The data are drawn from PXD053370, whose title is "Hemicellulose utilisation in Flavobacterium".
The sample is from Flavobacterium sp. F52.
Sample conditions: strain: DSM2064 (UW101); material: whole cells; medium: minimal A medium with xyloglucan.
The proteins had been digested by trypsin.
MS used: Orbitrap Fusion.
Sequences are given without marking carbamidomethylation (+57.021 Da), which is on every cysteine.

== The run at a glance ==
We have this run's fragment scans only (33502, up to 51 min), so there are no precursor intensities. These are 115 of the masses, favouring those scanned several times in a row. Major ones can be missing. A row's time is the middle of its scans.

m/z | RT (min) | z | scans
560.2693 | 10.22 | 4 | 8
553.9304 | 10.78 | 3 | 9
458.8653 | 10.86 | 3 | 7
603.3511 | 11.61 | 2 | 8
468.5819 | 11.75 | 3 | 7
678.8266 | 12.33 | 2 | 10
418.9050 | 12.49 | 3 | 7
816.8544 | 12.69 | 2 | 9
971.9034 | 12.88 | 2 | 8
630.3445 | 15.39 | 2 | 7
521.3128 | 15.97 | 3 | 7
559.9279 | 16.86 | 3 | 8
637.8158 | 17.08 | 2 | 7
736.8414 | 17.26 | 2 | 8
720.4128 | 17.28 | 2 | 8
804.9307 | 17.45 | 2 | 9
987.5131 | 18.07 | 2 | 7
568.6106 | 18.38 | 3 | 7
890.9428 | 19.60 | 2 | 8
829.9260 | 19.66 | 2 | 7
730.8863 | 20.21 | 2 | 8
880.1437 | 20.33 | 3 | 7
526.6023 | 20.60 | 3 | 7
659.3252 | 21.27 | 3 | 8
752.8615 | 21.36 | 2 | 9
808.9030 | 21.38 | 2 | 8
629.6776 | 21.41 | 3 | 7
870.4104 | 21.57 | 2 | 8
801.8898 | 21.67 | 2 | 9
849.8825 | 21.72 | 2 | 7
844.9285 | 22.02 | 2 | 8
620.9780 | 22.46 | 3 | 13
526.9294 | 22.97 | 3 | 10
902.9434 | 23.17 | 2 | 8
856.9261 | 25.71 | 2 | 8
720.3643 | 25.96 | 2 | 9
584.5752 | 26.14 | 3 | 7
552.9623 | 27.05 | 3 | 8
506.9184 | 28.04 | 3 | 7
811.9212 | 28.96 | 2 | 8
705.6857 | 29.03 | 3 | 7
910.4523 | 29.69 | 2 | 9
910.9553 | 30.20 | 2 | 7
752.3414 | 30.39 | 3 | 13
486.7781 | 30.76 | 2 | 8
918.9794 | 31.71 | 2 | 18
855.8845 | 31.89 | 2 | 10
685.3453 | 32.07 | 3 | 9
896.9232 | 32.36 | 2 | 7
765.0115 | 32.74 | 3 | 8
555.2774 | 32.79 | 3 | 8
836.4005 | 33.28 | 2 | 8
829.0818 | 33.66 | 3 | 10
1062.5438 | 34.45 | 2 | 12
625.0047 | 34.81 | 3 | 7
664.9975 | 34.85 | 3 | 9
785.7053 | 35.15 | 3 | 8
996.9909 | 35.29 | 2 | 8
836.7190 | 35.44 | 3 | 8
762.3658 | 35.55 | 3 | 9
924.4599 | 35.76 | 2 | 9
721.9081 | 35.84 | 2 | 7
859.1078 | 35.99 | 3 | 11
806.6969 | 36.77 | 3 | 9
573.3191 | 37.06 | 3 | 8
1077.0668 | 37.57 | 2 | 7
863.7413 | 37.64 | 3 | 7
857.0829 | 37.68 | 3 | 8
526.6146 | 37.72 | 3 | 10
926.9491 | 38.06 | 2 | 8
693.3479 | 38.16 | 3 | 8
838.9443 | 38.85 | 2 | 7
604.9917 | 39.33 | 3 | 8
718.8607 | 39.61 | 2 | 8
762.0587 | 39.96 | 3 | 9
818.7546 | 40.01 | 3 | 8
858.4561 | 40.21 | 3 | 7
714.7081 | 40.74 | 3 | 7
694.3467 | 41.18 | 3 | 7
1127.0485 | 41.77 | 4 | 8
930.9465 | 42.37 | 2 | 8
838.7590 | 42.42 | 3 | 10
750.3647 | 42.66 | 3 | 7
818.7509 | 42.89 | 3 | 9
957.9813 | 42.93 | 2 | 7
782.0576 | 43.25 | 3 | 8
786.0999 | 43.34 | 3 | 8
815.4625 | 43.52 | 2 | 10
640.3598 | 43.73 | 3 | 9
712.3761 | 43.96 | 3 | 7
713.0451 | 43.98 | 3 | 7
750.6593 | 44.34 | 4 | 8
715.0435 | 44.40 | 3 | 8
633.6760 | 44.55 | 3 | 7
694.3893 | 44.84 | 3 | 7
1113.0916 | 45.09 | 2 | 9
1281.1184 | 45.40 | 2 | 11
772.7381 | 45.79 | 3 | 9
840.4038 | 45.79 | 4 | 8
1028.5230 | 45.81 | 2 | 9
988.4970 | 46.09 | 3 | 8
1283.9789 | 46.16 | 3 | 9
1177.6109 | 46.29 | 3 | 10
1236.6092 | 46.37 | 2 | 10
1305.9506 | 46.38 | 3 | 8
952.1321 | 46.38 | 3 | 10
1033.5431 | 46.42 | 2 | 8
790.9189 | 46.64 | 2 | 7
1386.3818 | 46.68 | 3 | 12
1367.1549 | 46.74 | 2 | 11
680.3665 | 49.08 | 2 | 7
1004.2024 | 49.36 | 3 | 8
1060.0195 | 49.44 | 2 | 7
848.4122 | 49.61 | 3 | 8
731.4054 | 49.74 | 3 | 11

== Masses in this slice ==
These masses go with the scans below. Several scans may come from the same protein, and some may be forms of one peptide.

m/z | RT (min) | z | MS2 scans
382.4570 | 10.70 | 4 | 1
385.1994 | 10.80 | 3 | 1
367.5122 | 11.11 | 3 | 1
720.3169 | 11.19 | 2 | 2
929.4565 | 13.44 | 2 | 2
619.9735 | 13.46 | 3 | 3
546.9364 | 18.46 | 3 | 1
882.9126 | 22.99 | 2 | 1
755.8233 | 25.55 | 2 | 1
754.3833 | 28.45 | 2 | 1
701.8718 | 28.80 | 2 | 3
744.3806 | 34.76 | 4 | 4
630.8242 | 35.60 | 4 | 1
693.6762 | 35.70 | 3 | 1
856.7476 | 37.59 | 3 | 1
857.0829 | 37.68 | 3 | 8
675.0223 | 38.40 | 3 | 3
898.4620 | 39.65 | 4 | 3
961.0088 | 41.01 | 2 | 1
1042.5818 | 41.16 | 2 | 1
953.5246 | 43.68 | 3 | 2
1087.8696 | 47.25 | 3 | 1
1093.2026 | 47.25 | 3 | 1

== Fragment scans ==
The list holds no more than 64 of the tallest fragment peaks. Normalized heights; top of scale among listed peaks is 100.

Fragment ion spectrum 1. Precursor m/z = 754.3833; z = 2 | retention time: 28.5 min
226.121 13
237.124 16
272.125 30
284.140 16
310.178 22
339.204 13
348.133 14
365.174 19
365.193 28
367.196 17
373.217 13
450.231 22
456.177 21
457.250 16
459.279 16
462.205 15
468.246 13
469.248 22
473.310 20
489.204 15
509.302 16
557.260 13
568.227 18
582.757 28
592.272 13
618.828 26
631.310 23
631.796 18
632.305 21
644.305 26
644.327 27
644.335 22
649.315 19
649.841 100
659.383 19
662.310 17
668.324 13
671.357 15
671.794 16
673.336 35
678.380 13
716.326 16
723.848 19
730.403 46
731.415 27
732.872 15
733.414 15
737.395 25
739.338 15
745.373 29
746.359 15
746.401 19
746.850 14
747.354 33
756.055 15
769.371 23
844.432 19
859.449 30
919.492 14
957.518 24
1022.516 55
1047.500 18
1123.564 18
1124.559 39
Peptide matches:
1. (+26)-SGTLTYEAADQVVK	more likely than not
Assignments:
226.121 13 n/a
237.124 16 n/a
272.125 30 b3
284.140 16 n/a
310.178 22 n/a
339.204 13 n/a
348.133 14 n/a
365.174 19 n/a
365.193 28 n/a
367.196 17 b4-H2O
373.217 13 n/a
450.231 22 n/a
456.177 21 n/a
457.250 16 n/a
459.279 16 n/a
462.205 15 n/a
468.246 13 b5-H2O
469.248 22 n/a
473.310 20 y4
489.204 15 n/a
509.302 16 n/a
557.260 13 n/a
568.227 18 n/a
582.757 28 n/a
592.272 13 n/a
618.828 26 y11++
631.310 23 b6-H2O
631.796 18 n/a
632.305 21 n/a
644.305 26 n/a
644.327 27 n/a
644.335 22 n/a
649.315 19 b6
649.841 100 n/a
659.383 19 y6
662.310 17 n/a
668.324 13 n/a
671.357 15 n/a
671.794 16 n/a
673.336 35 n/a
678.380 13 n/a
716.326 16 n/a
723.848 19 n/a
730.403 46 y7
731.415 27 n/a
732.872 15 n/a
733.414 15 n/a
737.395 25 n/a
739.338 15 n/a
745.373 29 precursor-H2O++
746.359 15 n/a
746.401 19 n/a
746.850 14 n/a
747.354 33 n/a
756.055 15 n/a
769.371 23 n/a
844.432 19 n/a
859.449 30 y8
919.492 14 n/a
957.518 24 n/a
1022.516 55 y9
1047.500 18 n/a
1123.564 18 y10
1124.559 39 n/a

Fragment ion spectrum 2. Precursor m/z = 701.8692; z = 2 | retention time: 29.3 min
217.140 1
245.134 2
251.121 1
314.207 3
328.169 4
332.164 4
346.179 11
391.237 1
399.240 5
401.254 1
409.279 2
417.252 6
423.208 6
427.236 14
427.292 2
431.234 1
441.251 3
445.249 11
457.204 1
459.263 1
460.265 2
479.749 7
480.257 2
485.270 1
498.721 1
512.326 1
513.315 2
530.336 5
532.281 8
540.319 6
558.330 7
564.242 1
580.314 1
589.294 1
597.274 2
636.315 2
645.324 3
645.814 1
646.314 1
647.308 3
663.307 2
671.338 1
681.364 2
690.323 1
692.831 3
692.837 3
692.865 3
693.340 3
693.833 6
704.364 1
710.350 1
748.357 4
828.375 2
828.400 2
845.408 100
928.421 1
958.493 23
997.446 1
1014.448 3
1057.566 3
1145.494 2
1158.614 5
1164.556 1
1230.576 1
Peptide matches:
1. LMTVLPTDTAANR	almost certain
Assignments:
217.140 1 n/a
245.134 2 b2
251.121 1 n/a
314.207 3 TVL internal
328.169 4 b3-H2O
332.164 4 MTV internal
346.179 11 b3
391.237 1 n/a
399.240 5 n/a
401.254 1 n/a
409.279 2 n/a
417.252 6 a4
423.208 6 y8++
427.236 14 b4-H2O
427.292 2 n/a
431.234 1 y4
441.251 3 n/a
445.249 11 b4
457.204 1 n/a
459.263 1 n/a
460.265 2 n/a
479.749 7 y9++
480.257 2 n/a
485.270 1 n/a
498.721 1 n/a
512.326 1 n/a
513.315 2 n/a
530.336 5 a5
532.281 8 y5
540.319 6 b5-H2O
558.330 7 b5
564.242 1 n/a
580.314 1 n/a
589.294 1 n/a
597.274 2 n/a
636.315 2 y12-H2O++
645.324 3 y12++
645.814 1 n/a
646.314 1 n/a
647.308 3 y6
663.307 2 n/a
671.338 1 n/a
681.364 2 n/a
690.323 1 n/a
692.831 3 n/a
692.837 3 n/a
692.865 3 precursor-H2O++
693.340 3 n/a
693.833 6 n/a
704.364 1 n/a
710.350 1 n/a
748.357 4 y7
828.375 2 y8-NH3
828.400 2 n/a
845.408 100 y8
928.421 1 n/a
958.493 23 y9
997.446 1 n/a
1014.448 3 n/a
1057.566 3 y10
1145.494 2 n/a
1158.614 5 y11
1164.556 1 n/a
1230.576 1 n/a
Likely also present: DRDYLYSTMIK (2+, m/z 702.84): 391.237 (y3); 663.307 (b5); 1014.448 (b8); 1145.494 (b9)

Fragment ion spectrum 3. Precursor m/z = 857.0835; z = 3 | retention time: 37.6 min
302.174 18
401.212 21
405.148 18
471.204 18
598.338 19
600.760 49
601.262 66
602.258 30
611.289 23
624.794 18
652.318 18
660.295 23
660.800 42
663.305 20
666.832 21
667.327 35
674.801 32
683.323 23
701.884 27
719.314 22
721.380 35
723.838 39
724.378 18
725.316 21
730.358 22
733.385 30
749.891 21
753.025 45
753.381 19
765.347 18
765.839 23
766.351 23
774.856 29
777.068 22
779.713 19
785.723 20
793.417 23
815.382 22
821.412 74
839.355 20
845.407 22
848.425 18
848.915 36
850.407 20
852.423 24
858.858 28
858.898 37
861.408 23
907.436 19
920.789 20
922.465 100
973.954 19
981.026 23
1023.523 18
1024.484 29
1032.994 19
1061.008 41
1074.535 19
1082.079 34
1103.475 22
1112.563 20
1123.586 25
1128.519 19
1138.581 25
Peptide matches:
1. YEEFYKNEPFVTVTTTNINMK picked at isotope +1	about even
Assignments:
302.174 18 n/a
401.212 21 n/a
405.148 18 n/a
471.204 18 n/a
598.338 19 n/a
600.760 49 b9++
601.262 66 b9++ isotope
602.258 30 n/a
611.289 23 n/a
624.794 18 n/a
652.318 18 n/a
660.295 23 n/a
660.800 42 n/a
663.305 20 n/a
666.832 21 n/a
667.327 35 n/a
674.801 32 n/a
683.323 23 n/a
701.884 27 n/a
719.314 22 n/a
721.380 35 n/a
723.838 39 b11++
724.378 18 y13-H2O++
725.316 21 n/a
730.358 22 n/a
733.385 30 y13++
749.891 21 n/a
753.025 45 n/a
753.381 19 n/a
765.347 18 b12-H2O++
765.839 23 b12-NH3++
766.351 23 n/a
774.856 29 n/a
777.068 22 n/a
779.713 19 n/a
785.723 20 n/a
793.417 23 n/a
815.382 22 b13-NH3++
821.412 74 y7
839.355 20 n/a
845.407 22 n/a
848.425 18 n/a
848.915 36 n/a
850.407 20 n/a
852.423 24 n/a
858.858 28 n/a
858.898 37 n/a
861.408 23 n/a
907.436 19 n/a
920.789 20 n/a
922.465 100 y8
973.954 19 n/a
981.026 23 n/a
1023.523 18 n/a
1024.484 29 n/a
1032.994 19 n/a
1061.008 41 n/a
1074.535 19 n/a
1082.079 34 n/a
1103.475 22 b8
1112.563 20 n/a
1123.586 25 n/a
1128.519 19 n/a
1138.581 25 y19++

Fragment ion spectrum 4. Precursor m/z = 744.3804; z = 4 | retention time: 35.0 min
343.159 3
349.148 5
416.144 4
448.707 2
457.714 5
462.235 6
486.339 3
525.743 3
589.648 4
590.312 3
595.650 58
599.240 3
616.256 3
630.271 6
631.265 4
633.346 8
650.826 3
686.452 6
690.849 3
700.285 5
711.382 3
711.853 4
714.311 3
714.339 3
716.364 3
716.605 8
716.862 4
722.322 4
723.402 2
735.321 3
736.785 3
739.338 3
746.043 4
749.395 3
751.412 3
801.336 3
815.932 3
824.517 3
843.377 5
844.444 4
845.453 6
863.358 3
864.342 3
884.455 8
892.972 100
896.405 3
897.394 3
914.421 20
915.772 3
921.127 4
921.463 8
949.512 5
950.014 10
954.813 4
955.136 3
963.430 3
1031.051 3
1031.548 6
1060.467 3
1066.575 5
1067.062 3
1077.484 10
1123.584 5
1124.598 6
Peptide matches: unknown

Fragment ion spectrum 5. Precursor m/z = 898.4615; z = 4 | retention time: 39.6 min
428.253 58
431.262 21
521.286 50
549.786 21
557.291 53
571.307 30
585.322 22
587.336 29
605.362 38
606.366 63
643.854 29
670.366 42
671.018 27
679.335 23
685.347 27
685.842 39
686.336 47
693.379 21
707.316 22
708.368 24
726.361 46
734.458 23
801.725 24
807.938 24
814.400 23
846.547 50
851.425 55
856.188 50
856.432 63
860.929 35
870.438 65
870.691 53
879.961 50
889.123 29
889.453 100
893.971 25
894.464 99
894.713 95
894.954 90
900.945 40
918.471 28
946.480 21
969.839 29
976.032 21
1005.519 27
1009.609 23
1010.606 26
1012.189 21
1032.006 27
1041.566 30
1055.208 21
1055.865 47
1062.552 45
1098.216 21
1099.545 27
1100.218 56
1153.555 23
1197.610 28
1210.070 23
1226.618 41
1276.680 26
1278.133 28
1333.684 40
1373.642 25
Peptide matches:
1. LGKEEGAELLTGGDVNHLGGDLEGGYYIKPTLFK	highly likely
Assignments:
428.253 58 b4
431.262 21 n/a
521.286 50 n/a
549.786 21 n/a
557.291 53 b5
571.307 30 b11++
585.322 22 n/a
587.336 29 n/a
605.362 38 y5
606.366 63 n/a
643.854 29 y11++
670.366 42 n/a
671.018 27 n/a
679.335 23 n/a
685.347 27 b7
685.842 39 b14++
686.336 47 n/a
693.379 21 n/a
707.316 22 n/a
708.368 24 n/a
726.361 46 b15-H2O++
734.458 23 n/a
801.725 24 n/a
807.938 24 n/a
814.400 23 b8
846.547 50 y7
851.425 55 n/a
856.188 50 n/a
856.432 63 n/a
860.929 35 b17++
870.438 65 y16-H2O++
870.691 53 n/a
879.961 50 n/a
889.123 29 n/a
889.453 100 n/a
893.971 25 precursor-H2O++++
894.464 99 n/a
894.713 95 n/a
894.954 90 n/a
900.945 40 n/a
918.471 28 n/a
946.480 21 n/a
969.839 29 n/a
976.032 21 n/a
1005.519 27 n/a
1009.609 23 y8
1010.606 26 y8 isotope
1012.189 21 y29+++
1032.006 27 b21++
1041.566 30 n/a
1055.208 21 y30+++
1055.865 47 n/a
1062.552 45 n/a
1098.216 21 y31+++
1099.545 27 n/a
1100.218 56 n/a
1153.555 23 n/a
1197.610 28 precursor+++
1210.070 23 b25++
1226.618 41 n/a
1276.680 26 n/a
1278.133 28 n/a
1333.684 40 n/a
1373.642 25 n/a

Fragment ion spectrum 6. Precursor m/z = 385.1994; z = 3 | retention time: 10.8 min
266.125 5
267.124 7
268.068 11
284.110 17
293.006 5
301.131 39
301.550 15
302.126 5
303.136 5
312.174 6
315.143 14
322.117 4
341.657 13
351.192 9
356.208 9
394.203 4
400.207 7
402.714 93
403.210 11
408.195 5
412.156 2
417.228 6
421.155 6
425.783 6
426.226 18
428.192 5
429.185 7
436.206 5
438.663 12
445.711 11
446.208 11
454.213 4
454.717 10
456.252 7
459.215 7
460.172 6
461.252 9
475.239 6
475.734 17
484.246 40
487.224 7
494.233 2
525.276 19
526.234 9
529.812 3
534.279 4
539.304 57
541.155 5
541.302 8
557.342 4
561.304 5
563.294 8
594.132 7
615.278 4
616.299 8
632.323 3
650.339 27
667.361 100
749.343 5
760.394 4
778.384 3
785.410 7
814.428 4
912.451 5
Peptide matches:
1. SVYHQIGGHR	almost certain
Assignments:
266.125 5 HQ internal
267.124 7 n/a
268.068 11 n/a
284.110 17 n/a
293.006 5 n/a
301.131 39 YH internal
301.550 15 n/a
302.126 5 n/a
303.136 5 n/a
312.174 6 y2
315.143 14 n/a
322.117 4 n/a
341.657 13 n/a
351.192 9 n/a
356.208 9 n/a
394.203 4 y7-NH3++
400.207 7 n/a
402.714 93 y7++
403.210 11 n/a
408.195 5 n/a
412.156 2 n/a
417.228 6 n/a
421.155 6 n/a
425.783 6 n/a
426.226 18 y4
428.192 5 n/a
429.185 7 YHQ internal
436.206 5 n/a
438.663 12 n/a
445.711 11 n/a
446.208 11 n/a
454.213 4 n/a
454.717 10 n/a
456.252 7 n/a
459.215 7 n/a
460.172 6 n/a
461.252 9 n/a
475.239 6 n/a
475.734 17 y8-NH3++
484.246 40 y8++
487.224 7 b4
494.233 2 n/a
525.276 19 y9-NH3++
526.234 9 n/a
529.812 3 n/a
534.279 4 n/a
539.304 57 y5
541.155 5 n/a
541.302 8 n/a
557.342 4 n/a
561.304 5 n/a
563.294 8 n/a
594.132 7 n/a
615.278 4 b5
616.299 8 n/a
632.323 3 n/a
650.339 27 y6-NH3
667.361 100 y6
749.343 5 n/a
760.394 4 n/a
778.384 3 n/a
785.410 7 b7
814.428 4 n/a
912.451 5 n/a

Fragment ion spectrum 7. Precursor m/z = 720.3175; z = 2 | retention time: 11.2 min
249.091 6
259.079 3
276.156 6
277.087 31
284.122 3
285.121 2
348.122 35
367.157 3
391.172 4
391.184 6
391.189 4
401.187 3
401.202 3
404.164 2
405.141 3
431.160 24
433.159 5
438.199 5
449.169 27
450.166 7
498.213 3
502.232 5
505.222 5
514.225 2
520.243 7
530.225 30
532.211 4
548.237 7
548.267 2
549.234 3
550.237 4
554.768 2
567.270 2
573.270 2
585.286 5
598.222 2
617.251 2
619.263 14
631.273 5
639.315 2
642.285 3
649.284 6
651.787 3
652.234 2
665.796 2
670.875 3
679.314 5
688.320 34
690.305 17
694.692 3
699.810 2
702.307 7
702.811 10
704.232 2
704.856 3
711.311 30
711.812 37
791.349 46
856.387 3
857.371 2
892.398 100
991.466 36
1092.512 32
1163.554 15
Peptide matches:
1. M(ox)EATVTTANNDEK	almost certain
Assignments:
249.091 6 a2
259.079 3 b2-H2O
276.156 6 y2
277.087 31 b2
284.122 3 b3-CH4SO
285.121 2 n/a
348.122 35 b3
367.157 3 n/a
391.172 4 n/a
391.184 6 y3
391.189 4 n/a
401.187 3 n/a
401.202 3 EATV internal
404.164 2 n/a
405.141 3 n/a
431.160 24 b4-H2O
433.159 5 n/a
438.199 5 n/a
449.169 27 b4
450.166 7 n/a
498.213 3 n/a
502.232 5 n/a
505.222 5 y4
514.225 2 n/a
520.243 7 a5
530.225 30 b5-H2O
532.211 4 n/a
548.237 7 b5
548.267 2 n/a
549.234 3 n/a
550.237 4 n/a
554.768 2 n/a
567.270 2 n/a
573.270 2 y11-H2O++
585.286 5 b6-CH4SO
598.222 2 n/a
617.251 2 n/a
619.263 14 y5
631.273 5 b6-H2O
639.315 2 n/a
642.285 3 n/a
649.284 6 b6
651.787 3 n/a
652.234 2 n/a
665.796 2 n/a
670.875 3 n/a
679.314 5 n/a
688.320 34 precursor-CH4SO++
690.305 17 y6
694.692 3 n/a
699.810 2 n/a
702.307 7 n/a
702.811 10 n/a
704.232 2 n/a
704.856 3 n/a
711.311 30 precursor-H2O++
711.812 37 precursor-NH3++
791.349 46 y7
856.387 3 n/a
857.371 2 n/a
892.398 100 y8
991.466 36 y9
1092.512 32 y10
1163.554 15 y11

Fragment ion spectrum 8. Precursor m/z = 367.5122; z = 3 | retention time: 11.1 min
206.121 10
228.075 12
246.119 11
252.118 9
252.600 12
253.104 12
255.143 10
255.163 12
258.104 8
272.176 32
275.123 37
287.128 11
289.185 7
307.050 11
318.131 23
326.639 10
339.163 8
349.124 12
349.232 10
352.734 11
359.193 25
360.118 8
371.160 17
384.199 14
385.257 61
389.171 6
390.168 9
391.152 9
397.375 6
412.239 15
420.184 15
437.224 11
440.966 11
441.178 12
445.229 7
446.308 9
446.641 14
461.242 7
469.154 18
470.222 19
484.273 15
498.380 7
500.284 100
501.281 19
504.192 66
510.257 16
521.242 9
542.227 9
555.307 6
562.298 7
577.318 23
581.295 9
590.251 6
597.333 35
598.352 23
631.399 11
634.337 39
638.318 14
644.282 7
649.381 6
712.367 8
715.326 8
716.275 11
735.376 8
Peptide matches:
1. HHNDPDLPR	almost certain
Assignments:
206.121 10 n/a
228.075 12 n/a
246.119 11 n/a
252.118 9 n/a
252.600 12 b4++
253.104 12 n/a
255.143 10 y2-NH3
255.163 12 n/a
258.104 8 n/a
272.176 32 y2
275.123 37 b2
287.128 11 n/a
289.185 7 n/a
307.050 11 n/a
318.131 23 n/a
326.639 10 n/a
339.163 8 n/a
349.124 12 n/a
349.232 10 n/a
352.734 11 n/a
359.193 25 n/a
360.118 8 n/a
371.160 17 b3-H2O
384.199 14 n/a
385.257 61 y3
389.171 6 b3
390.168 9 n/a
391.152 9 n/a
397.375 6 n/a
412.239 15 n/a
420.184 15 n/a
437.224 11 n/a
440.966 11 n/a
441.178 12 n/a
445.229 7 n/a
446.308 9 n/a
446.641 14 n/a
461.242 7 n/a
469.154 18 n/a
470.222 19 n/a
484.273 15 n/a
498.380 7 n/a
500.284 100 y4
501.281 19 n/a
504.192 66 b4
510.257 16 n/a
521.242 9 n/a
542.227 9 n/a
555.307 6 n/a
562.298 7 n/a
577.318 23 n/a
581.295 9 n/a
590.251 6 n/a
597.333 35 y5
598.352 23 n/a
631.399 11 n/a
634.337 39 n/a
638.318 14 n/a
644.282 7 n/a
649.381 6 n/a
712.367 8 y6
715.326 8 n/a
716.275 11 b6
735.376 8 n/a

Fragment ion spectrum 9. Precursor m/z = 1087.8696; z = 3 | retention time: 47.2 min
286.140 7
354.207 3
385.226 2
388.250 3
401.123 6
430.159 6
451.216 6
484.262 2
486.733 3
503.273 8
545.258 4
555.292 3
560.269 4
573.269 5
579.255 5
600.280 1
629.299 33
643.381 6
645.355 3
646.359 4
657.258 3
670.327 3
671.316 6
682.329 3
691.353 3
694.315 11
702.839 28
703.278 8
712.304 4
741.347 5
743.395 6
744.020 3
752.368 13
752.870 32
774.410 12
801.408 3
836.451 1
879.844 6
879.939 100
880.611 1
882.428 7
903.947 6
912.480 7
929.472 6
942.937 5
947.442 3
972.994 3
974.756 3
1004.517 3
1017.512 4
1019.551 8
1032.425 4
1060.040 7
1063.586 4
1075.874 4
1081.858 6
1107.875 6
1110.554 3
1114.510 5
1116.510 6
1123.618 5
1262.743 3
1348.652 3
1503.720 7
Peptide matches:
1. DAVDQAGADTSIIFVPPAFAADAIMEAADAGIK	about even
Assignments:
286.140 7 b3
354.207 3 n/a
385.226 2 n/a
388.250 3 y4
401.123 6 n/a
430.159 6 n/a
451.216 6 n/a
484.262 2 n/a
486.733 3 n/a
503.273 8 y5
545.258 4 n/a
555.292 3 PPAFAA internal
560.269 4 n/a
573.269 5 PAFAAD internal
579.255 5 n/a
600.280 1 n/a
629.299 33 y13-H2O++
643.381 6 n/a
645.355 3 y7
646.359 4 n/a
657.258 3 n/a
670.327 3 n/a
671.316 6 n/a
682.329 3 n/a
691.353 3 n/a
694.315 11 n/a
702.839 28 n/a
703.278 8 n/a
712.304 4 n/a
741.347 5 n/a
743.395 6 n/a
744.020 3 n/a
752.368 13 n/a
752.870 32 n/a
774.410 12 y8
801.408 3 n/a
836.451 1 n/a
879.844 6 n/a
879.939 100 y18++
880.611 1 n/a
882.428 7 n/a
903.947 6 n/a
912.480 7 n/a
929.472 6 y19++
942.937 5 n/a
947.442 3 n/a
972.994 3 n/a
974.756 3 n/a
1004.517 3 n/a
1017.512 4 n/a
1019.551 8 n/a
1032.425 4 n/a
1060.040 7 n/a
1063.586 4 n/a
1075.874 4 n/a
1081.858 6 precursor-H2O+++
1107.875 6 n/a
1110.554 3 n/a
1114.510 5 n/a
1116.510 6 n/a
1123.618 5 n/a
1262.743 3 n/a
1348.652 3 n/a
1503.720 7 b15

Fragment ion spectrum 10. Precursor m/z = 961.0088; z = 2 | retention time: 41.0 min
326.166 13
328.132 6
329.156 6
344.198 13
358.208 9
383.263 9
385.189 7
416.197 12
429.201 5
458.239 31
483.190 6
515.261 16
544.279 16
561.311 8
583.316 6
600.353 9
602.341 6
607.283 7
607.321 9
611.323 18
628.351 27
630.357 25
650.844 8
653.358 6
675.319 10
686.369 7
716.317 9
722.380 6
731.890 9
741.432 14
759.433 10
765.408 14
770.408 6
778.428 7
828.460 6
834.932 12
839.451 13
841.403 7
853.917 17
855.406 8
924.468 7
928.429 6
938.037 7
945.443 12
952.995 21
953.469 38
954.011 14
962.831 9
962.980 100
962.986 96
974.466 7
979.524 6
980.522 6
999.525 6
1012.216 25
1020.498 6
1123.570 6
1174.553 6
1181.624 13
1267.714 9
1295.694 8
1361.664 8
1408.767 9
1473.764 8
Peptide matches:
1. MINVGIIGGSGYTAGELIR	highly likely
Assignments:
326.166 13 n/a
328.132 6 n/a
329.156 6 n/a
344.198 13 n/a
358.208 9 n/a
383.263 9 n/a
385.189 7 n/a
416.197 12 n/a
429.201 5 n/a
458.239 31 b4
483.190 6 n/a
515.261 16 b5
544.279 16 n/a
561.311 8 n/a
583.316 6 n/a
600.353 9 a6
602.341 6 n/a
607.283 7 n/a
607.321 9 n/a
611.323 18 b6-NH3
628.351 27 b6
630.357 25 n/a
650.844 8 n/a
653.358 6 n/a
675.319 10 n/a
686.369 7 n/a
716.317 9 n/a
722.380 6 n/a
731.890 9 n/a
741.432 14 b7
759.433 10 y7
765.408 14 n/a
770.408 6 n/a
778.428 7 n/a
828.460 6 n/a
834.932 12 n/a
839.451 13 n/a
841.403 7 n/a
853.917 17 n/a
855.406 8 n/a
924.468 7 n/a
928.429 6 n/a
938.037 7 n/a
945.443 12 n/a
952.995 21 n/a
953.469 38 n/a
954.011 14 n/a
962.831 9 n/a
962.980 100 n/a
962.986 96 n/a
974.466 7 n/a
979.524 6 y9
980.522 6 y9 isotope
999.525 6 b11
1012.216 25 n/a
1020.498 6 n/a
1123.570 6 y11
1174.553 6 n/a
1181.624 13 n/a
1267.714 9 n/a
1295.694 8 n/a
1361.664 8 n/a
1408.767 9 n/a
1473.764 8 n/a

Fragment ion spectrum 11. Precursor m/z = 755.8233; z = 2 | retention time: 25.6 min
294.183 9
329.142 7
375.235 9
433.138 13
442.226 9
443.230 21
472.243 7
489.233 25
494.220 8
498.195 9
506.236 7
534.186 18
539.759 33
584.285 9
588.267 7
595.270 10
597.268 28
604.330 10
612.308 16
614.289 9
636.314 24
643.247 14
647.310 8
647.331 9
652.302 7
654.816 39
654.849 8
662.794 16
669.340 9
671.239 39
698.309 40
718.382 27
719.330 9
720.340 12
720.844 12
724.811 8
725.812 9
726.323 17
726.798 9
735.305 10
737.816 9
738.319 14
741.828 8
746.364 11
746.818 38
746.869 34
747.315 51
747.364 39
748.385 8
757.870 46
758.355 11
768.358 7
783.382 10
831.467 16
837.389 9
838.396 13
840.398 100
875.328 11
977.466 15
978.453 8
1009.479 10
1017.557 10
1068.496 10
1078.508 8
Peptide matches:
1. DAMDTHGFGMSSVR	almost certain
Assignments:
294.183 9 n/a
329.142 7 n/a
375.235 9 n/a
433.138 13 b4
442.226 9 n/a
443.230 21 n/a
472.243 7 n/a
489.233 25 y9++
494.220 8 n/a
498.195 9 n/a
506.236 7 n/a
534.186 18 b5
539.759 33 y10++
584.285 9 n/a
588.267 7 y11-H2O++
595.270 10 n/a
597.268 28 y11++
604.330 10 n/a
612.308 16 n/a
614.289 9 n/a
636.314 24 y6
643.247 14 a6
647.310 8 n/a
647.331 9 n/a
652.302 7 n/a
654.816 39 n/a
654.849 8 n/a
662.794 16 y12++
669.340 9 n/a
671.239 39 b6
698.309 40 y13++
718.382 27 n/a
719.330 9 n/a
720.340 12 n/a
720.844 12 n/a
724.811 8 n/a
725.812 9 n/a
726.323 17 n/a
726.798 9 n/a
735.305 10 n/a
737.816 9 n/a
738.319 14 n/a
741.828 8 n/a
746.364 11 n/a
746.818 38 precursor-H2O++
746.869 34 n/a
747.315 51 precursor-NH3++
747.364 39 n/a
748.385 8 n/a
757.870 46 n/a
758.355 11 n/a
768.358 7 n/a
783.382 10 y7
831.467 16 n/a
837.389 9 n/a
838.396 13 n/a
840.398 100 y8
875.328 11 b8
977.466 15 y9
978.453 8 n/a
1009.479 10 n/a
1017.557 10 n/a
1068.496 10 n/a
1078.508 8 y10
Likely also present: KYSDWIASQGVTR (2+, m/z 755.88): 375.235 (y3); 494.220 (b4); 718.382 (y7); 831.467 (y8)

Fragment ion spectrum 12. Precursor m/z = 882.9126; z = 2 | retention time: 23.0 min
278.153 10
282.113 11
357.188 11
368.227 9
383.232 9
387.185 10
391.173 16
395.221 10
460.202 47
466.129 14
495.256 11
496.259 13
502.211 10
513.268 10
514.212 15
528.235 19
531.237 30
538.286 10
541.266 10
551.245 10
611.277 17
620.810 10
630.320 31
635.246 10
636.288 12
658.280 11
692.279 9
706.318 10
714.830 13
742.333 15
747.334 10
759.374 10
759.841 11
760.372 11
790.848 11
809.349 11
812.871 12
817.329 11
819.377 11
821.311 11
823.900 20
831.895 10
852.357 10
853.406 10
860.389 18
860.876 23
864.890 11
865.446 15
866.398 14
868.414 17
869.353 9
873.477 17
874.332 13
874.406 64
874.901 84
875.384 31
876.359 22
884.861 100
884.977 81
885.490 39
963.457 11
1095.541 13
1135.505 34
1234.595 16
Peptide matches:
1. KTDDAVQFNSTYGYR	highly likely
Assignments:
278.153 10 n/a
282.113 11 n/a
357.188 11 n/a
368.227 9 n/a
383.232 9 n/a
387.185 10 n/a
391.173 16 n/a
395.221 10 n/a
460.202 47 b4
466.129 14 n/a
495.256 11 n/a
496.259 13 n/a
502.211 10 n/a
513.268 10 n/a
514.212 15 b5-NH3
528.235 19 n/a
531.237 30 b5
538.286 10 n/a
541.266 10 n/a
551.245 10 n/a
611.277 17 n/a
620.810 10 n/a
630.320 31 b6
635.246 10 n/a
636.288 12 n/a
658.280 11 n/a
692.279 9 n/a
706.318 10 n/a
714.830 13 n/a
742.333 15 n/a
747.334 10 n/a
759.374 10 n/a
759.841 11 y13-NH3++
760.372 11 n/a
790.848 11 n/a
809.349 11 n/a
812.871 12 n/a
817.329 11 n/a
819.377 11 n/a
821.311 11 n/a
823.900 20 n/a
831.895 10 n/a
852.357 10 n/a
853.406 10 n/a
860.389 18 y7
860.876 23 n/a
864.890 11 n/a
865.446 15 n/a
866.398 14 n/a
868.414 17 n/a
869.353 9 n/a
873.477 17 n/a
874.332 13 n/a
874.406 64 precursor-NH3++
874.901 84 precursor-NH3++ isotope
875.384 31 n/a
876.359 22 n/a
884.861 100 n/a
884.977 81 n/a
885.490 39 n/a
963.457 11 n/a
1095.541 13 n/a
1135.505 34 y9
1234.595 16 y10

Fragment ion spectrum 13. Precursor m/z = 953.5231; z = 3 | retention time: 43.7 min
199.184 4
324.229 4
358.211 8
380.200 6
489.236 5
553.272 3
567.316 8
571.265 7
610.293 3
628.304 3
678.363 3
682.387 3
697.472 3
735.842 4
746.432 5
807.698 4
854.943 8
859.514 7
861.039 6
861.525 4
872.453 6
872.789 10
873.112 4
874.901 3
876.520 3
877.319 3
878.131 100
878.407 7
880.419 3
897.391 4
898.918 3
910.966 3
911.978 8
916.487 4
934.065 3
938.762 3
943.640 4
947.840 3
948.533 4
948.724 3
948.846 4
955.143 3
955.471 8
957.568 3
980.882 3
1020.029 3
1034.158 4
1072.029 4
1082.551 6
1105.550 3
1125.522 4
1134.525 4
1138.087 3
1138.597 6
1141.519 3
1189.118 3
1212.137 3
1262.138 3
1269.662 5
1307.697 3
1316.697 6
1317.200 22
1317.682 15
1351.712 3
Peptide matches:
1. LIPLFINNIINNKPLPVYGDGNYTR	highly likely
Assignments:
199.184 4 a2
324.229 4 b3
358.211 8 n/a
380.200 6 n/a
489.236 5 n/a
553.272 3 y4
567.316 8 n/a
571.265 7 y10++
610.293 3 y5
628.304 3 n/a
678.363 3 n/a
682.387 3 n/a
697.472 3 b6
735.842 4 n/a
746.432 5 n/a
807.698 4 n/a
854.943 8 n/a
859.514 7 b15++
861.039 6 n/a
861.525 4 n/a
872.453 6 n/a
872.789 10 n/a
873.112 4 n/a
874.901 3 n/a
876.520 3 n/a
877.319 3 n/a
878.131 100 y23+++
878.407 7 n/a
880.419 3 n/a
897.391 4 n/a
898.918 3 n/a
910.966 3 y16++
911.978 8 n/a
916.487 4 n/a
934.065 3 n/a
938.762 3 n/a
943.640 4 n/a
947.840 3 precursor-NH3+++
948.533 4 n/a
948.724 3 n/a
948.846 4 n/a
955.143 3 n/a
955.471 8 n/a
957.568 3 b17++
980.882 3 n/a
1020.029 3 n/a
1034.158 4 n/a
1072.029 4 n/a
1082.551 6 n/a
1105.550 3 n/a
1125.522 4 n/a
1134.525 4 n/a
1138.087 3 y20++
1138.597 6 y20++ isotope
1141.519 3 y10
1189.118 3 n/a
1212.137 3 n/a
1262.138 3 n/a
1269.662 5 n/a
1307.697 3 y23-H2O++
1316.697 6 y23++
1317.200 22 n/a
1317.682 15 n/a
1351.712 3 n/a

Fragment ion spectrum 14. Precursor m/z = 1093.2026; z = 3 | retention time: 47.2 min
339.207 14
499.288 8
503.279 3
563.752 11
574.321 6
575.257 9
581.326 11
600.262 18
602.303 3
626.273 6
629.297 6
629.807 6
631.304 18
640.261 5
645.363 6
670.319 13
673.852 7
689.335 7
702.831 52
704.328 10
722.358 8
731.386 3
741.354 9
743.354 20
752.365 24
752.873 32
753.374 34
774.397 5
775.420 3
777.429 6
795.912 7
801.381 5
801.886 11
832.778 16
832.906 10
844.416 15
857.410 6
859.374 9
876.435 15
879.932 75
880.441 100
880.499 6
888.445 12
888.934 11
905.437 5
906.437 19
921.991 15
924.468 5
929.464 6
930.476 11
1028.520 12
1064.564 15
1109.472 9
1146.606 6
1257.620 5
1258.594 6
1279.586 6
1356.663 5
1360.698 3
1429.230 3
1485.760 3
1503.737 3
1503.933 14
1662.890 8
Peptide matches:
1. DAVDQAGADTSIIFVPPAFAADAIM(ox)EAADAGIK	about even
Assignments:
339.207 14 n/a
499.288 8 n/a
503.279 3 y5
563.752 11 n/a
574.321 6 y6
575.257 9 n/a
581.326 11 n/a
600.262 18 b6
602.303 3 n/a
626.273 6 n/a
629.297 6 n/a
629.807 6 n/a
631.304 18 n/a
640.261 5 b7-NH3
645.363 6 y7
670.319 13 n/a
673.852 7 n/a
689.335 7 n/a
702.831 52 n/a
704.328 10 n/a
722.358 8 n/a
731.386 3 n/a
741.354 9 n/a
743.354 20 n/a
752.365 24 n/a
752.873 32 n/a
753.374 34 n/a
774.397 5 y8
775.420 3 n/a
777.429 6 n/a
795.912 7 n/a
801.381 5 n/a
801.886 11 n/a
832.778 16 n/a
832.906 10 n/a
844.416 15 n/a
857.410 6 n/a
859.374 9 n/a
876.435 15 n/a
879.932 75 n/a
880.441 100 n/a
880.499 6 n/a
888.445 12 n/a
888.934 11 n/a
905.437 5 n/a
906.437 19 n/a
921.991 15 n/a
924.468 5 n/a
929.464 6 n/a
930.476 11 n/a
1028.520 12 n/a
1064.564 15 n/a
1109.472 9 n/a
1146.606 6 n/a
1257.620 5 b13
1258.594 6 n/a
1279.586 6 n/a
1356.663 5 n/a
1360.698 3 n/a
1429.230 3 n/a
1485.760 3 n/a
1503.737 3 b15
1503.933 14 n/a
1662.890 8 n/a

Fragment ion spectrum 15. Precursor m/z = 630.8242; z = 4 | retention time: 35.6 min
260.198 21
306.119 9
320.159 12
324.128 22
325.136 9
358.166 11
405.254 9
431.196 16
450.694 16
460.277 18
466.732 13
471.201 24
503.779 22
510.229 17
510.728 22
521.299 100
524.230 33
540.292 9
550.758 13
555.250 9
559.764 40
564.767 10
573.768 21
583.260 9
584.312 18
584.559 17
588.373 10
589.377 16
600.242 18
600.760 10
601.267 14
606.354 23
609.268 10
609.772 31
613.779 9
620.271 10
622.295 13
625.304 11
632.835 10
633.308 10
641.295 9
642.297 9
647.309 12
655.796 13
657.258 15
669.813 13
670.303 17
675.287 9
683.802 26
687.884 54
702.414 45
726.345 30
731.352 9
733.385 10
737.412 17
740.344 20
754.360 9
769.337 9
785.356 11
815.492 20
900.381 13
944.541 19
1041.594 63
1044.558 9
Peptide matches:
1. DAHFEGKDFVYGLPEINKAEIK	almost certain
Assignments:
260.198 21 y2
306.119 9 b3-H2O
320.159 12 VYG internal
324.128 22 b3
325.136 9 n/a
358.166 11 n/a
405.254 9 n/a
431.196 16 n/a
450.694 16 b8++
460.277 18 y4
466.732 13 n/a
471.201 24 b4
503.779 22 n/a
510.229 17 n/a
510.728 22 n/a
521.299 100 y9++
524.230 33 b9++
540.292 9 n/a
550.758 13 n/a
555.250 9 n/a
559.764 40 n/a
564.767 10 b10-H2O++
573.768 21 b10++
583.260 9 n/a
584.312 18 y20++++
584.559 17 y20++++ isotope
588.373 10 y5
589.377 16 n/a
600.242 18 b5
600.760 10 n/a
601.267 14 n/a
606.354 23 y11++
609.268 10 n/a
609.772 31 n/a
613.779 9 n/a
620.271 10 n/a
622.295 13 n/a
625.304 11 n/a
632.835 10 n/a
633.308 10 n/a
641.295 9 n/a
642.297 9 n/a
647.309 12 n/a
655.796 13 n/a
657.258 15 b6
669.813 13 n/a
670.303 17 n/a
675.287 9 b12-NH3++
683.802 26 b12++
687.884 54 y12++
702.414 45 y6
726.345 30 n/a
731.352 9 b13-H2O++
733.385 10 n/a
737.412 17 y13++
740.344 20 b13++
754.360 9 b20+++
769.337 9 n/a
785.356 11 b7
815.492 20 y7
900.381 13 b8
944.541 19 y8
1041.594 63 y9
1044.558 9 n/a

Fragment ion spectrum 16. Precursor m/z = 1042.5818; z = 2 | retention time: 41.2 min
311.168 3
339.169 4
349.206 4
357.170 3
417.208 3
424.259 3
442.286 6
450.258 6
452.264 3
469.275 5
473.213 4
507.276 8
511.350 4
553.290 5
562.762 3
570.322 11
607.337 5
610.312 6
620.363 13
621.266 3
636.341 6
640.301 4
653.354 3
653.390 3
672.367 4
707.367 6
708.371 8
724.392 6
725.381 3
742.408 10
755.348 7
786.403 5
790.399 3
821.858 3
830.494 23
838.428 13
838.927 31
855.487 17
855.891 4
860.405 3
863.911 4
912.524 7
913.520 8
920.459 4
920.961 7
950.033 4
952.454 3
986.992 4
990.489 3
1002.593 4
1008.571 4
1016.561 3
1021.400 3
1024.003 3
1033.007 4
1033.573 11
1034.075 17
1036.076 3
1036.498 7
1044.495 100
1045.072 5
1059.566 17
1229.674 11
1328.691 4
Peptide matches:
1. QGLGITTAIGIGGDPIIGTTTK	almost certain
Assignments:
311.168 3 n/a
339.169 4 b4-NH3
349.206 4 y3
357.170 3 n/a
417.208 3 n/a
424.259 3 n/a
442.286 6 n/a
450.258 6 y4
452.264 3 n/a
469.275 5 b5
473.213 4 n/a
507.276 8 y5
511.350 4 n/a
553.290 5 b6-NH3
562.762 3 n/a
570.322 11 b6
607.337 5 n/a
610.312 6 n/a
620.363 13 y6
621.266 3 n/a
636.341 6 n/a
640.301 4 n/a
653.354 3 b7-H2O
653.390 3 n/a
672.367 4 n/a
707.367 6 n/a
708.371 8 n/a
724.392 6 b8-H2O
725.381 3 b8-NH3
742.408 10 b8
755.348 7 n/a
786.403 5 n/a
790.399 3 n/a
821.858 3 n/a
830.494 23 y8
838.428 13 n/a
838.927 31 n/a
855.487 17 b9
855.891 4 n/a
860.405 3 n/a
863.911 4 n/a
912.524 7 b10
913.520 8 b10 isotope
920.459 4 n/a
920.961 7 n/a
950.033 4 y20++
952.454 3 n/a
986.992 4 n/a
990.489 3 n/a
1002.593 4 n/a
1008.571 4 b11-NH3
1016.561 3 n/a
1021.400 3 n/a
1024.003 3 n/a
1033.007 4 n/a
1033.573 11 precursor-H2O++
1034.075 17 precursor-NH3++
1036.076 3 n/a
1036.498 7 n/a
1044.495 100 n/a
1045.072 5 n/a
1059.566 17 y11
1229.674 11 y13
1328.691 4 n/a

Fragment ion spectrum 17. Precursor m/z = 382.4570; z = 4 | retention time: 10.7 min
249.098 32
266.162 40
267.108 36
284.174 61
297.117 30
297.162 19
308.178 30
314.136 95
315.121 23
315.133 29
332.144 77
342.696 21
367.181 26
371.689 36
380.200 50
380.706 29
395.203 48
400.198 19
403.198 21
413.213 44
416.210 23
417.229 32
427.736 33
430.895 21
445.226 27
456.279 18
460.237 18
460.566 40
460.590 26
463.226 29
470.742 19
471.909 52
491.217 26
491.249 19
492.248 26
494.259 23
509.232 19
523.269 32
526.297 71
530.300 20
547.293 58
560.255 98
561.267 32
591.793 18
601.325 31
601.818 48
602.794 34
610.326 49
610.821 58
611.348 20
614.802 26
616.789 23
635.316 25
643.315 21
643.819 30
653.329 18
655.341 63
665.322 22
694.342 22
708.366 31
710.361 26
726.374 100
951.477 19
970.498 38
Peptide matches:
1. IGHHIDKAEIEHK	almost certain
Assignments:
249.098 32 n/a
266.162 40 y2-H2O
267.108 36 n/a
284.174 61 y2
297.117 30 n/a
297.162 19 n/a
308.178 30 n/a
314.136 95 n/a
315.121 23 n/a
315.133 29 n/a
332.144 77 GHH internal
342.696 21 n/a
367.181 26 n/a
371.689 36 n/a
380.200 50 n/a
380.706 29 n/a
395.203 48 y3-H2O
400.198 19 n/a
403.198 21 n/a
413.213 44 y3
416.210 23 n/a
417.229 32 n/a
427.736 33 y7++
430.895 21 n/a
445.226 27 b4
456.279 18 n/a
460.237 18 n/a
460.566 40 n/a
460.590 26 n/a
463.226 29 n/a
470.742 19 n/a
471.909 52 y12+++
491.217 26 n/a
491.249 19 n/a
492.248 26 b9-H2O++
494.259 23 n/a
509.232 19 EIEH internal
523.269 32 n/a
526.297 71 y4
530.300 20 n/a
547.293 58 n/a
560.255 98 n/a
561.267 32 n/a
591.793 18 n/a
601.325 31 y10-H2O++
601.818 48 y10-NH3++
602.794 34 n/a
610.326 49 y10++
610.821 58 n/a
611.348 20 n/a
614.802 26 n/a
616.789 23 n/a
635.316 25 n/a
643.315 21 n/a
643.819 30 n/a
653.329 18 n/a
655.341 63 y5
665.322 22 n/a
694.342 22 n/a
708.366 31 y6-H2O
710.361 26 n/a
726.374 100 y6
951.477 19 y8-H2O
970.498 38 n/a

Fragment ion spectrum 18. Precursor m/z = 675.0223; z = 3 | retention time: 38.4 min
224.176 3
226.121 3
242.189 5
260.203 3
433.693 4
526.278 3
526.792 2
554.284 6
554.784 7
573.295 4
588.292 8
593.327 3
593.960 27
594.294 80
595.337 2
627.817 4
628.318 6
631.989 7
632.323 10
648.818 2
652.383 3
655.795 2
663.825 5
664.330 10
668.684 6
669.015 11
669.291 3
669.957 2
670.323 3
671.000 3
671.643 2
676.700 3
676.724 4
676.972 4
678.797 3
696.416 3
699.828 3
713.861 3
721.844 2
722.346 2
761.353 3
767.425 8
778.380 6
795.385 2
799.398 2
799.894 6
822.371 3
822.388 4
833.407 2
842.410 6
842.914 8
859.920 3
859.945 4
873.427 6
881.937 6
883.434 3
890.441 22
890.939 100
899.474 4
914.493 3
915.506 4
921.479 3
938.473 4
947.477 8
Peptide matches: no peptide assigned

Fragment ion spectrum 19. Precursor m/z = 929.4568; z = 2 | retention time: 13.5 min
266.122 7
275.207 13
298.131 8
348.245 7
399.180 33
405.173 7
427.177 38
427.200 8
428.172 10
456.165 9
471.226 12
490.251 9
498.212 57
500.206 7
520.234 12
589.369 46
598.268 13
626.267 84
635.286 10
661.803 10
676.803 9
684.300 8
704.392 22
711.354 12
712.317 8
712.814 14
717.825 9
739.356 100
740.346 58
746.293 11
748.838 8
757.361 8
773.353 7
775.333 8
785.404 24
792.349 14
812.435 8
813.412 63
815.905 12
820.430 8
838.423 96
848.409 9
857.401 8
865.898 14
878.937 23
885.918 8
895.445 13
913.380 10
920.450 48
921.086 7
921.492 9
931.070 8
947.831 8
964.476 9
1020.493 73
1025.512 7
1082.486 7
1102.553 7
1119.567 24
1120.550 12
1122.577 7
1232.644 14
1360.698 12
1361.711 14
Peptide matches:
1. TMGHAGAIVGGSDDTAAAKK	almost certain
Assignments:
266.122 7 GHA internal
275.207 13 y2
298.131 8 n/a
348.245 7 n/a
399.180 33 a4
405.173 7 n/a
427.177 38 b4
427.200 8 n/a
428.172 10 n/a
456.165 9 n/a
471.226 12 n/a
490.251 9 n/a
498.212 57 b5
500.206 7 n/a
520.234 12 n/a
589.369 46 y6
598.268 13 n/a
626.267 84 b7
635.286 10 b14++
661.803 10 n/a
676.803 9 b15-H2O++
684.300 8 n/a
704.392 22 y7
711.354 12 n/a
712.317 8 b16-H2O++
712.814 14 b16-H2O++ isotope
717.825 9 n/a
739.356 100 b8
740.346 58 n/a
746.293 11 n/a
748.838 8 n/a
757.361 8 n/a
773.353 7 n/a
775.333 8 n/a
785.404 24 n/a
792.349 14 b18++
812.435 8 n/a
813.412 63 y18++
815.905 12 n/a
820.430 8 n/a
838.423 96 b9
848.409 9 n/a
857.401 8 n/a
865.898 14 n/a
878.937 23 y19++
885.918 8 n/a
895.445 13 b10
913.380 10 n/a
920.450 48 precursor-H2O++
921.086 7 n/a
921.492 9 n/a
931.070 8 n/a
947.831 8 n/a
964.476 9 n/a
1020.493 73 y11
1025.512 7 n/a
1082.486 7 n/a
1102.553 7 y12-NH3
1119.567 24 y12
1120.550 12 n/a
1122.577 7 n/a
1232.644 14 y13
1360.698 12 y15
1361.711 14 y15 isotope

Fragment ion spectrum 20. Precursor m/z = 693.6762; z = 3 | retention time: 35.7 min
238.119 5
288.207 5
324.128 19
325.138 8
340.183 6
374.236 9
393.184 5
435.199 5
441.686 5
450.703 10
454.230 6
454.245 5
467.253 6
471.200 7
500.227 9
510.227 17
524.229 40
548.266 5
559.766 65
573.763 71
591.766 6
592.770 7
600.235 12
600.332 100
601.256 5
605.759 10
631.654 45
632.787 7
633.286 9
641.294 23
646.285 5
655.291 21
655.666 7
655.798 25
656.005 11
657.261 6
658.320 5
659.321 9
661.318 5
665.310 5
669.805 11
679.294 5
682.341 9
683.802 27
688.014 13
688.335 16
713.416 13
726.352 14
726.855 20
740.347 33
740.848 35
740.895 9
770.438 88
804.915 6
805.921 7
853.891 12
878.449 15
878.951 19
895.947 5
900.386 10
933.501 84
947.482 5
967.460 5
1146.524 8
Compared with scan 15, this peptide measures about 441.26 Da lighter. Recurring here: that scan's b5, b6, b8, b8++, b9++, b10++, b12++ and b13++. Moved by the same mass, divided by the ion's charge: scan 15's y7 to 374.236 (y3 here), y9 to 600.332 (y5 here), y12++ to 467.253 (y8++ here).
Peptide matches:
1. DAHFEGKDFVYGLPEINK	almost certain
Assignments:
238.119 5 n/a
288.207 5 n/a
324.128 19 b3
325.138 8 n/a
340.183 6 LPE internal
374.236 9 y3
393.184 5 b7++
435.199 5 n/a
441.686 5 b8-H2O++
450.703 10 b8++
454.230 6 PEIN internal
454.245 5 n/a
467.253 6 y8++
471.200 7 b4
500.227 9 n/a
510.227 17 n/a
524.229 40 b9++
548.266 5 n/a
559.766 65 n/a
573.763 71 b10++
591.766 6 n/a
592.770 7 n/a
600.235 12 b5
600.332 100 y5
601.256 5 n/a
605.759 10 n/a
631.654 45 y16+++
632.787 7 n/a
633.286 9 n/a
641.294 23 n/a
646.285 5 b11-H2O++
655.291 21 b11++
655.666 7 n/a
655.798 25 b11++ isotope
656.005 11 n/a
657.261 6 b6
658.320 5 n/a
659.321 9 n/a
661.318 5 n/a
665.310 5 n/a
669.805 11 n/a
679.294 5 n/a
682.341 9 n/a
683.802 27 b12++
688.014 13 precursor-NH3+++
688.335 16 n/a
713.416 13 y6
726.352 14 n/a
726.855 20 n/a
740.347 33 b13++
740.848 35 b13++ isotope
740.895 9 n/a
770.438 88 y7
804.915 6 y14++
805.921 7 n/a
853.891 12 n/a
878.449 15 y15++
878.951 19 y15++ isotope
895.947 5 n/a
900.386 10 b8
933.501 84 y8
947.482 5 n/a
967.460 5 n/a
1146.524 8 b10

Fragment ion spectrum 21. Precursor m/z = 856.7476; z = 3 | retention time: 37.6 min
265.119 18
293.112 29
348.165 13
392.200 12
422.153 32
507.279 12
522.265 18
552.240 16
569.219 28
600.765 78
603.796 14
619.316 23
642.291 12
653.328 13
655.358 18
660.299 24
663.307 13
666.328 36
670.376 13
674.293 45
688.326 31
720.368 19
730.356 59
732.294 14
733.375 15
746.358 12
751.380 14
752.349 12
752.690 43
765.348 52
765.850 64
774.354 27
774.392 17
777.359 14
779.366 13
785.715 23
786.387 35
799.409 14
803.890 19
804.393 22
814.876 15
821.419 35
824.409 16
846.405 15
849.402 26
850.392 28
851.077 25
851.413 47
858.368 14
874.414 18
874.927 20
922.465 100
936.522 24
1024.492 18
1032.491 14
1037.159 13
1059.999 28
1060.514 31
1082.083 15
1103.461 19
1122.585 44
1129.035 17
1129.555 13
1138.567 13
Peptide matches:
1. YEEFYKNEPFVTVTTTNINMK	almost certain
Assignments:
265.119 18 a2
293.112 29 b2
348.165 13 n/a
392.200 12 y3
422.153 32 b3
507.279 12 n/a
522.265 18 n/a
552.240 16 b8++
569.219 28 b4
600.765 78 b9++
603.796 14 n/a
619.316 23 y5
642.291 12 n/a
653.328 13 n/a
655.358 18 n/a
660.299 24 n/a
663.307 13 n/a
666.328 36 n/a
670.376 13 n/a
674.293 45 b10++
688.326 31 n/a
720.368 19 y6
730.356 59 n/a
732.294 14 b5
733.375 15 n/a
746.358 12 n/a
751.380 14 n/a
752.349 12 n/a
752.690 43 n/a
765.348 52 b12-H2O++
765.850 64 b12-NH3++
774.354 27 b12++
774.392 17 n/a
777.359 14 n/a
779.366 13 n/a
785.715 23 n/a
786.387 35 n/a
799.409 14 n/a
803.890 19 n/a
804.393 22 y7-NH3
814.876 15 b13-H2O++
821.419 35 y7
824.409 16 n/a
846.405 15 y15-NH3++
849.402 26 n/a
850.392 28 n/a
851.077 25 precursor-NH3+++
851.413 47 precursor-NH3+++ isotope
858.368 14 n/a
874.414 18 b14++
874.927 20 n/a
922.465 100 y8
936.522 24 n/a
1024.492 18 n/a
1032.491 14 b17++
1037.159 13 n/a
1059.999 28 n/a
1060.514 31 n/a
1082.083 15 n/a
1103.461 19 b8
1122.585 44 y10
1129.035 17 n/a
1129.555 13 y19-H2O++
1138.567 13 y19++

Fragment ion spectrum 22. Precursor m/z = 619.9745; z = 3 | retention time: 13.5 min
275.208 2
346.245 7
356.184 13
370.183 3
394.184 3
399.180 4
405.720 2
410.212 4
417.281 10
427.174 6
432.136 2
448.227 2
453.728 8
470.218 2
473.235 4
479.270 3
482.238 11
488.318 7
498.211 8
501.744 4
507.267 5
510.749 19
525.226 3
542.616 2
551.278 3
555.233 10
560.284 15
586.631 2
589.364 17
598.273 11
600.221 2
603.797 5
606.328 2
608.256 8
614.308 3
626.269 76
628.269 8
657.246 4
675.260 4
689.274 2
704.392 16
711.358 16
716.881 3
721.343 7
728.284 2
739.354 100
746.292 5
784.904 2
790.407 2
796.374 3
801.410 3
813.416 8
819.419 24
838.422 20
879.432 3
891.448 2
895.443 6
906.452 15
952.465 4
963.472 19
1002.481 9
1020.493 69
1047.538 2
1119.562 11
Same neutral mass as scan 19, in a different charge state and at about the same time. Recurring here: scan 19's b9, b10, y2, y6, y7, y11, y12 and y18++.
Peptide matches:
1. TMGHAGAIVGGSDDTAAAKK	almost certain
Assignments:
275.208 2 y2
346.245 7 y3
356.184 13 n/a
370.183 3 b8++
394.184 3 n/a
399.180 4 a4
405.720 2 n/a
410.212 4 y8++
417.281 10 y4
427.174 6 b4
432.136 2 n/a
448.227 2 b10++
453.728 8 y9++
470.218 2 a5
473.235 4 y10-H2O++
479.270 3 n/a
482.238 11 y10++
488.318 7 y5
498.211 8 b5
501.744 4 y11-H2O++
507.267 5 n/a
510.749 19 y11++
525.226 3 n/a
542.616 2 y18+++
551.278 3 y12-H2O++
555.233 10 b6
560.284 15 y12++
586.631 2 n/a
589.364 17 y6
598.273 11 a7
600.221 2 n/a
603.797 5 n/a
606.328 2 n/a
608.256 8 b7-H2O
614.308 3 n/a
626.269 76 b7
628.269 8 n/a
657.246 4 n/a
675.260 4 n/a
689.274 2 n/a
704.392 16 y7
711.358 16 a8
716.881 3 n/a
721.343 7 b8-H2O
728.284 2 n/a
739.354 100 b8
746.292 5 n/a
784.904 2 y17++
790.407 2 n/a
796.374 3 n/a
801.410 3 y8-H2O
813.416 8 y18++
819.419 24 y8
838.422 20 b9
879.432 3 n/a
891.448 2 n/a
895.443 6 b10
906.452 15 y9
952.465 4 b11
963.472 19 y10
1002.481 9 y11-H2O
1020.493 69 y11
1047.538 2 n/a
1119.562 11 y12

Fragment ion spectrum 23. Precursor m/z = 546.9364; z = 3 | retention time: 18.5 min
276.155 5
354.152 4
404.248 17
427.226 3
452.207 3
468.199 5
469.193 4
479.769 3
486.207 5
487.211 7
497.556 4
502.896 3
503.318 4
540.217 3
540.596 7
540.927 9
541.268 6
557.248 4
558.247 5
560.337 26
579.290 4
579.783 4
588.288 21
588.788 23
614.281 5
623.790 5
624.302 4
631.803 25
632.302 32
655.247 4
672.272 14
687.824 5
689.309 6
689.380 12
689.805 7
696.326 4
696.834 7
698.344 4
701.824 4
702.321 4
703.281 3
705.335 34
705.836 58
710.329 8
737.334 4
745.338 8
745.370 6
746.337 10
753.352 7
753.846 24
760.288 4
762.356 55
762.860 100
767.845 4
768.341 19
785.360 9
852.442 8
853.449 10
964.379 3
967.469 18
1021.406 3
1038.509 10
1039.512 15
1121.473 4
Peptide matches: no peptide assigned
Some peaks fit a peptide that may have been co-isolated: INFSHADYEGVKEK (3+, m/z 546.27): 276.155 (y2); 404.248 (y3); 503.318 (y4); 560.337 (y5); 689.380 (y6); 785.360 (b7); 852.442 (y7); 967.469 (y8); 1038.509 (y9)

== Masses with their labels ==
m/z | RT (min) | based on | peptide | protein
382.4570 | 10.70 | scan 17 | IGHHIDKAEIEHK | -
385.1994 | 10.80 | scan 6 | SVYHQIGGHR | -
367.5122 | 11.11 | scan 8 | HHNDPDLPR | -
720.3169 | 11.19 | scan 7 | M(ox)EATVTTANNDEK | -
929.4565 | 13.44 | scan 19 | TMGHAGAIVGGSDDTAAAKK | sucD
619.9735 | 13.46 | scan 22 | TMGHAGAIVGGSDDTAAAKK | sucD
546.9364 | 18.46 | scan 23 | unknown | -
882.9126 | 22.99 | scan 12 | KTDDAVQFNSTYGYR | -
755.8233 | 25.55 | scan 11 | DAMDTHGFGMSSVR | kbl
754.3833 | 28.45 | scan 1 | (+26)-SGTLTYEAADQVVK (uncertain) | sucD, if the peptide is right
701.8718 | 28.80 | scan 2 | LMTVLPTDTAANR | -
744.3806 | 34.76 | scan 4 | unknown | -
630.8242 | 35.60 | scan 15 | DAHFEGKDFVYGLPEINKAEIK | argC
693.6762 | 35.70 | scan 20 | DAHFEGKDFVYGLPEINK | argC
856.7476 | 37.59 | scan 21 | YEEFYKNEPFVTVTTTNINMK | argC
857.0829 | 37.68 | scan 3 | YEEFYKNEPFVTVTTTNINMK picked at isotope +1 (uncertain) | argC, if the peptide is right
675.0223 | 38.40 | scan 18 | unknown | -
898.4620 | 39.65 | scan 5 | LGKEEGAELLTGGDVNHLGGDLEGGYYIKPTLFK | -
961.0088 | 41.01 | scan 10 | MINVGIIGGSGYTAGELIR | argC
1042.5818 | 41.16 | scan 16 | QGLGITTAIGIGGDPIIGTTTK | sucD
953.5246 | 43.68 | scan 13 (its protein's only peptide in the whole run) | LIPLFINNIINNKPLPVYGDGNYTR | a variant or close relative of rfbB (rests on one peptide)
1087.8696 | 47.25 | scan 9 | DAVDQAGADTSIIFVPPAFAADAIMEAADAGIK (uncertain) | sucD, if the peptide is right
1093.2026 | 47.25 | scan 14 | DAVDQAGADTSIIFVPPAFAADAIM(ox)EAADAGIK (uncertain) | sucD, if the peptide is right

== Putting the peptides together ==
- Scans 10, 15, 20 and 21: 4 peptides of N-acetyl-gamma-glutamyl-phosphate reductase (argC, A0A444VZZ2, Flavobacterium anhuiense). These scans cover residues 1-19, 104-125 and 246-266 of its 325 residues. Scan 3 may belong here too.
- Scans 16, 19 and 22: 2 peptides of Succinate--CoA ligase [ADP-forming] subunit alpha (sucD, A0A444VYA6, Flavobacterium anhuiense). These scans cover residues 168-189 and 245-264 of its 290 residues. Scans 1, 9 and 14 may belong here too.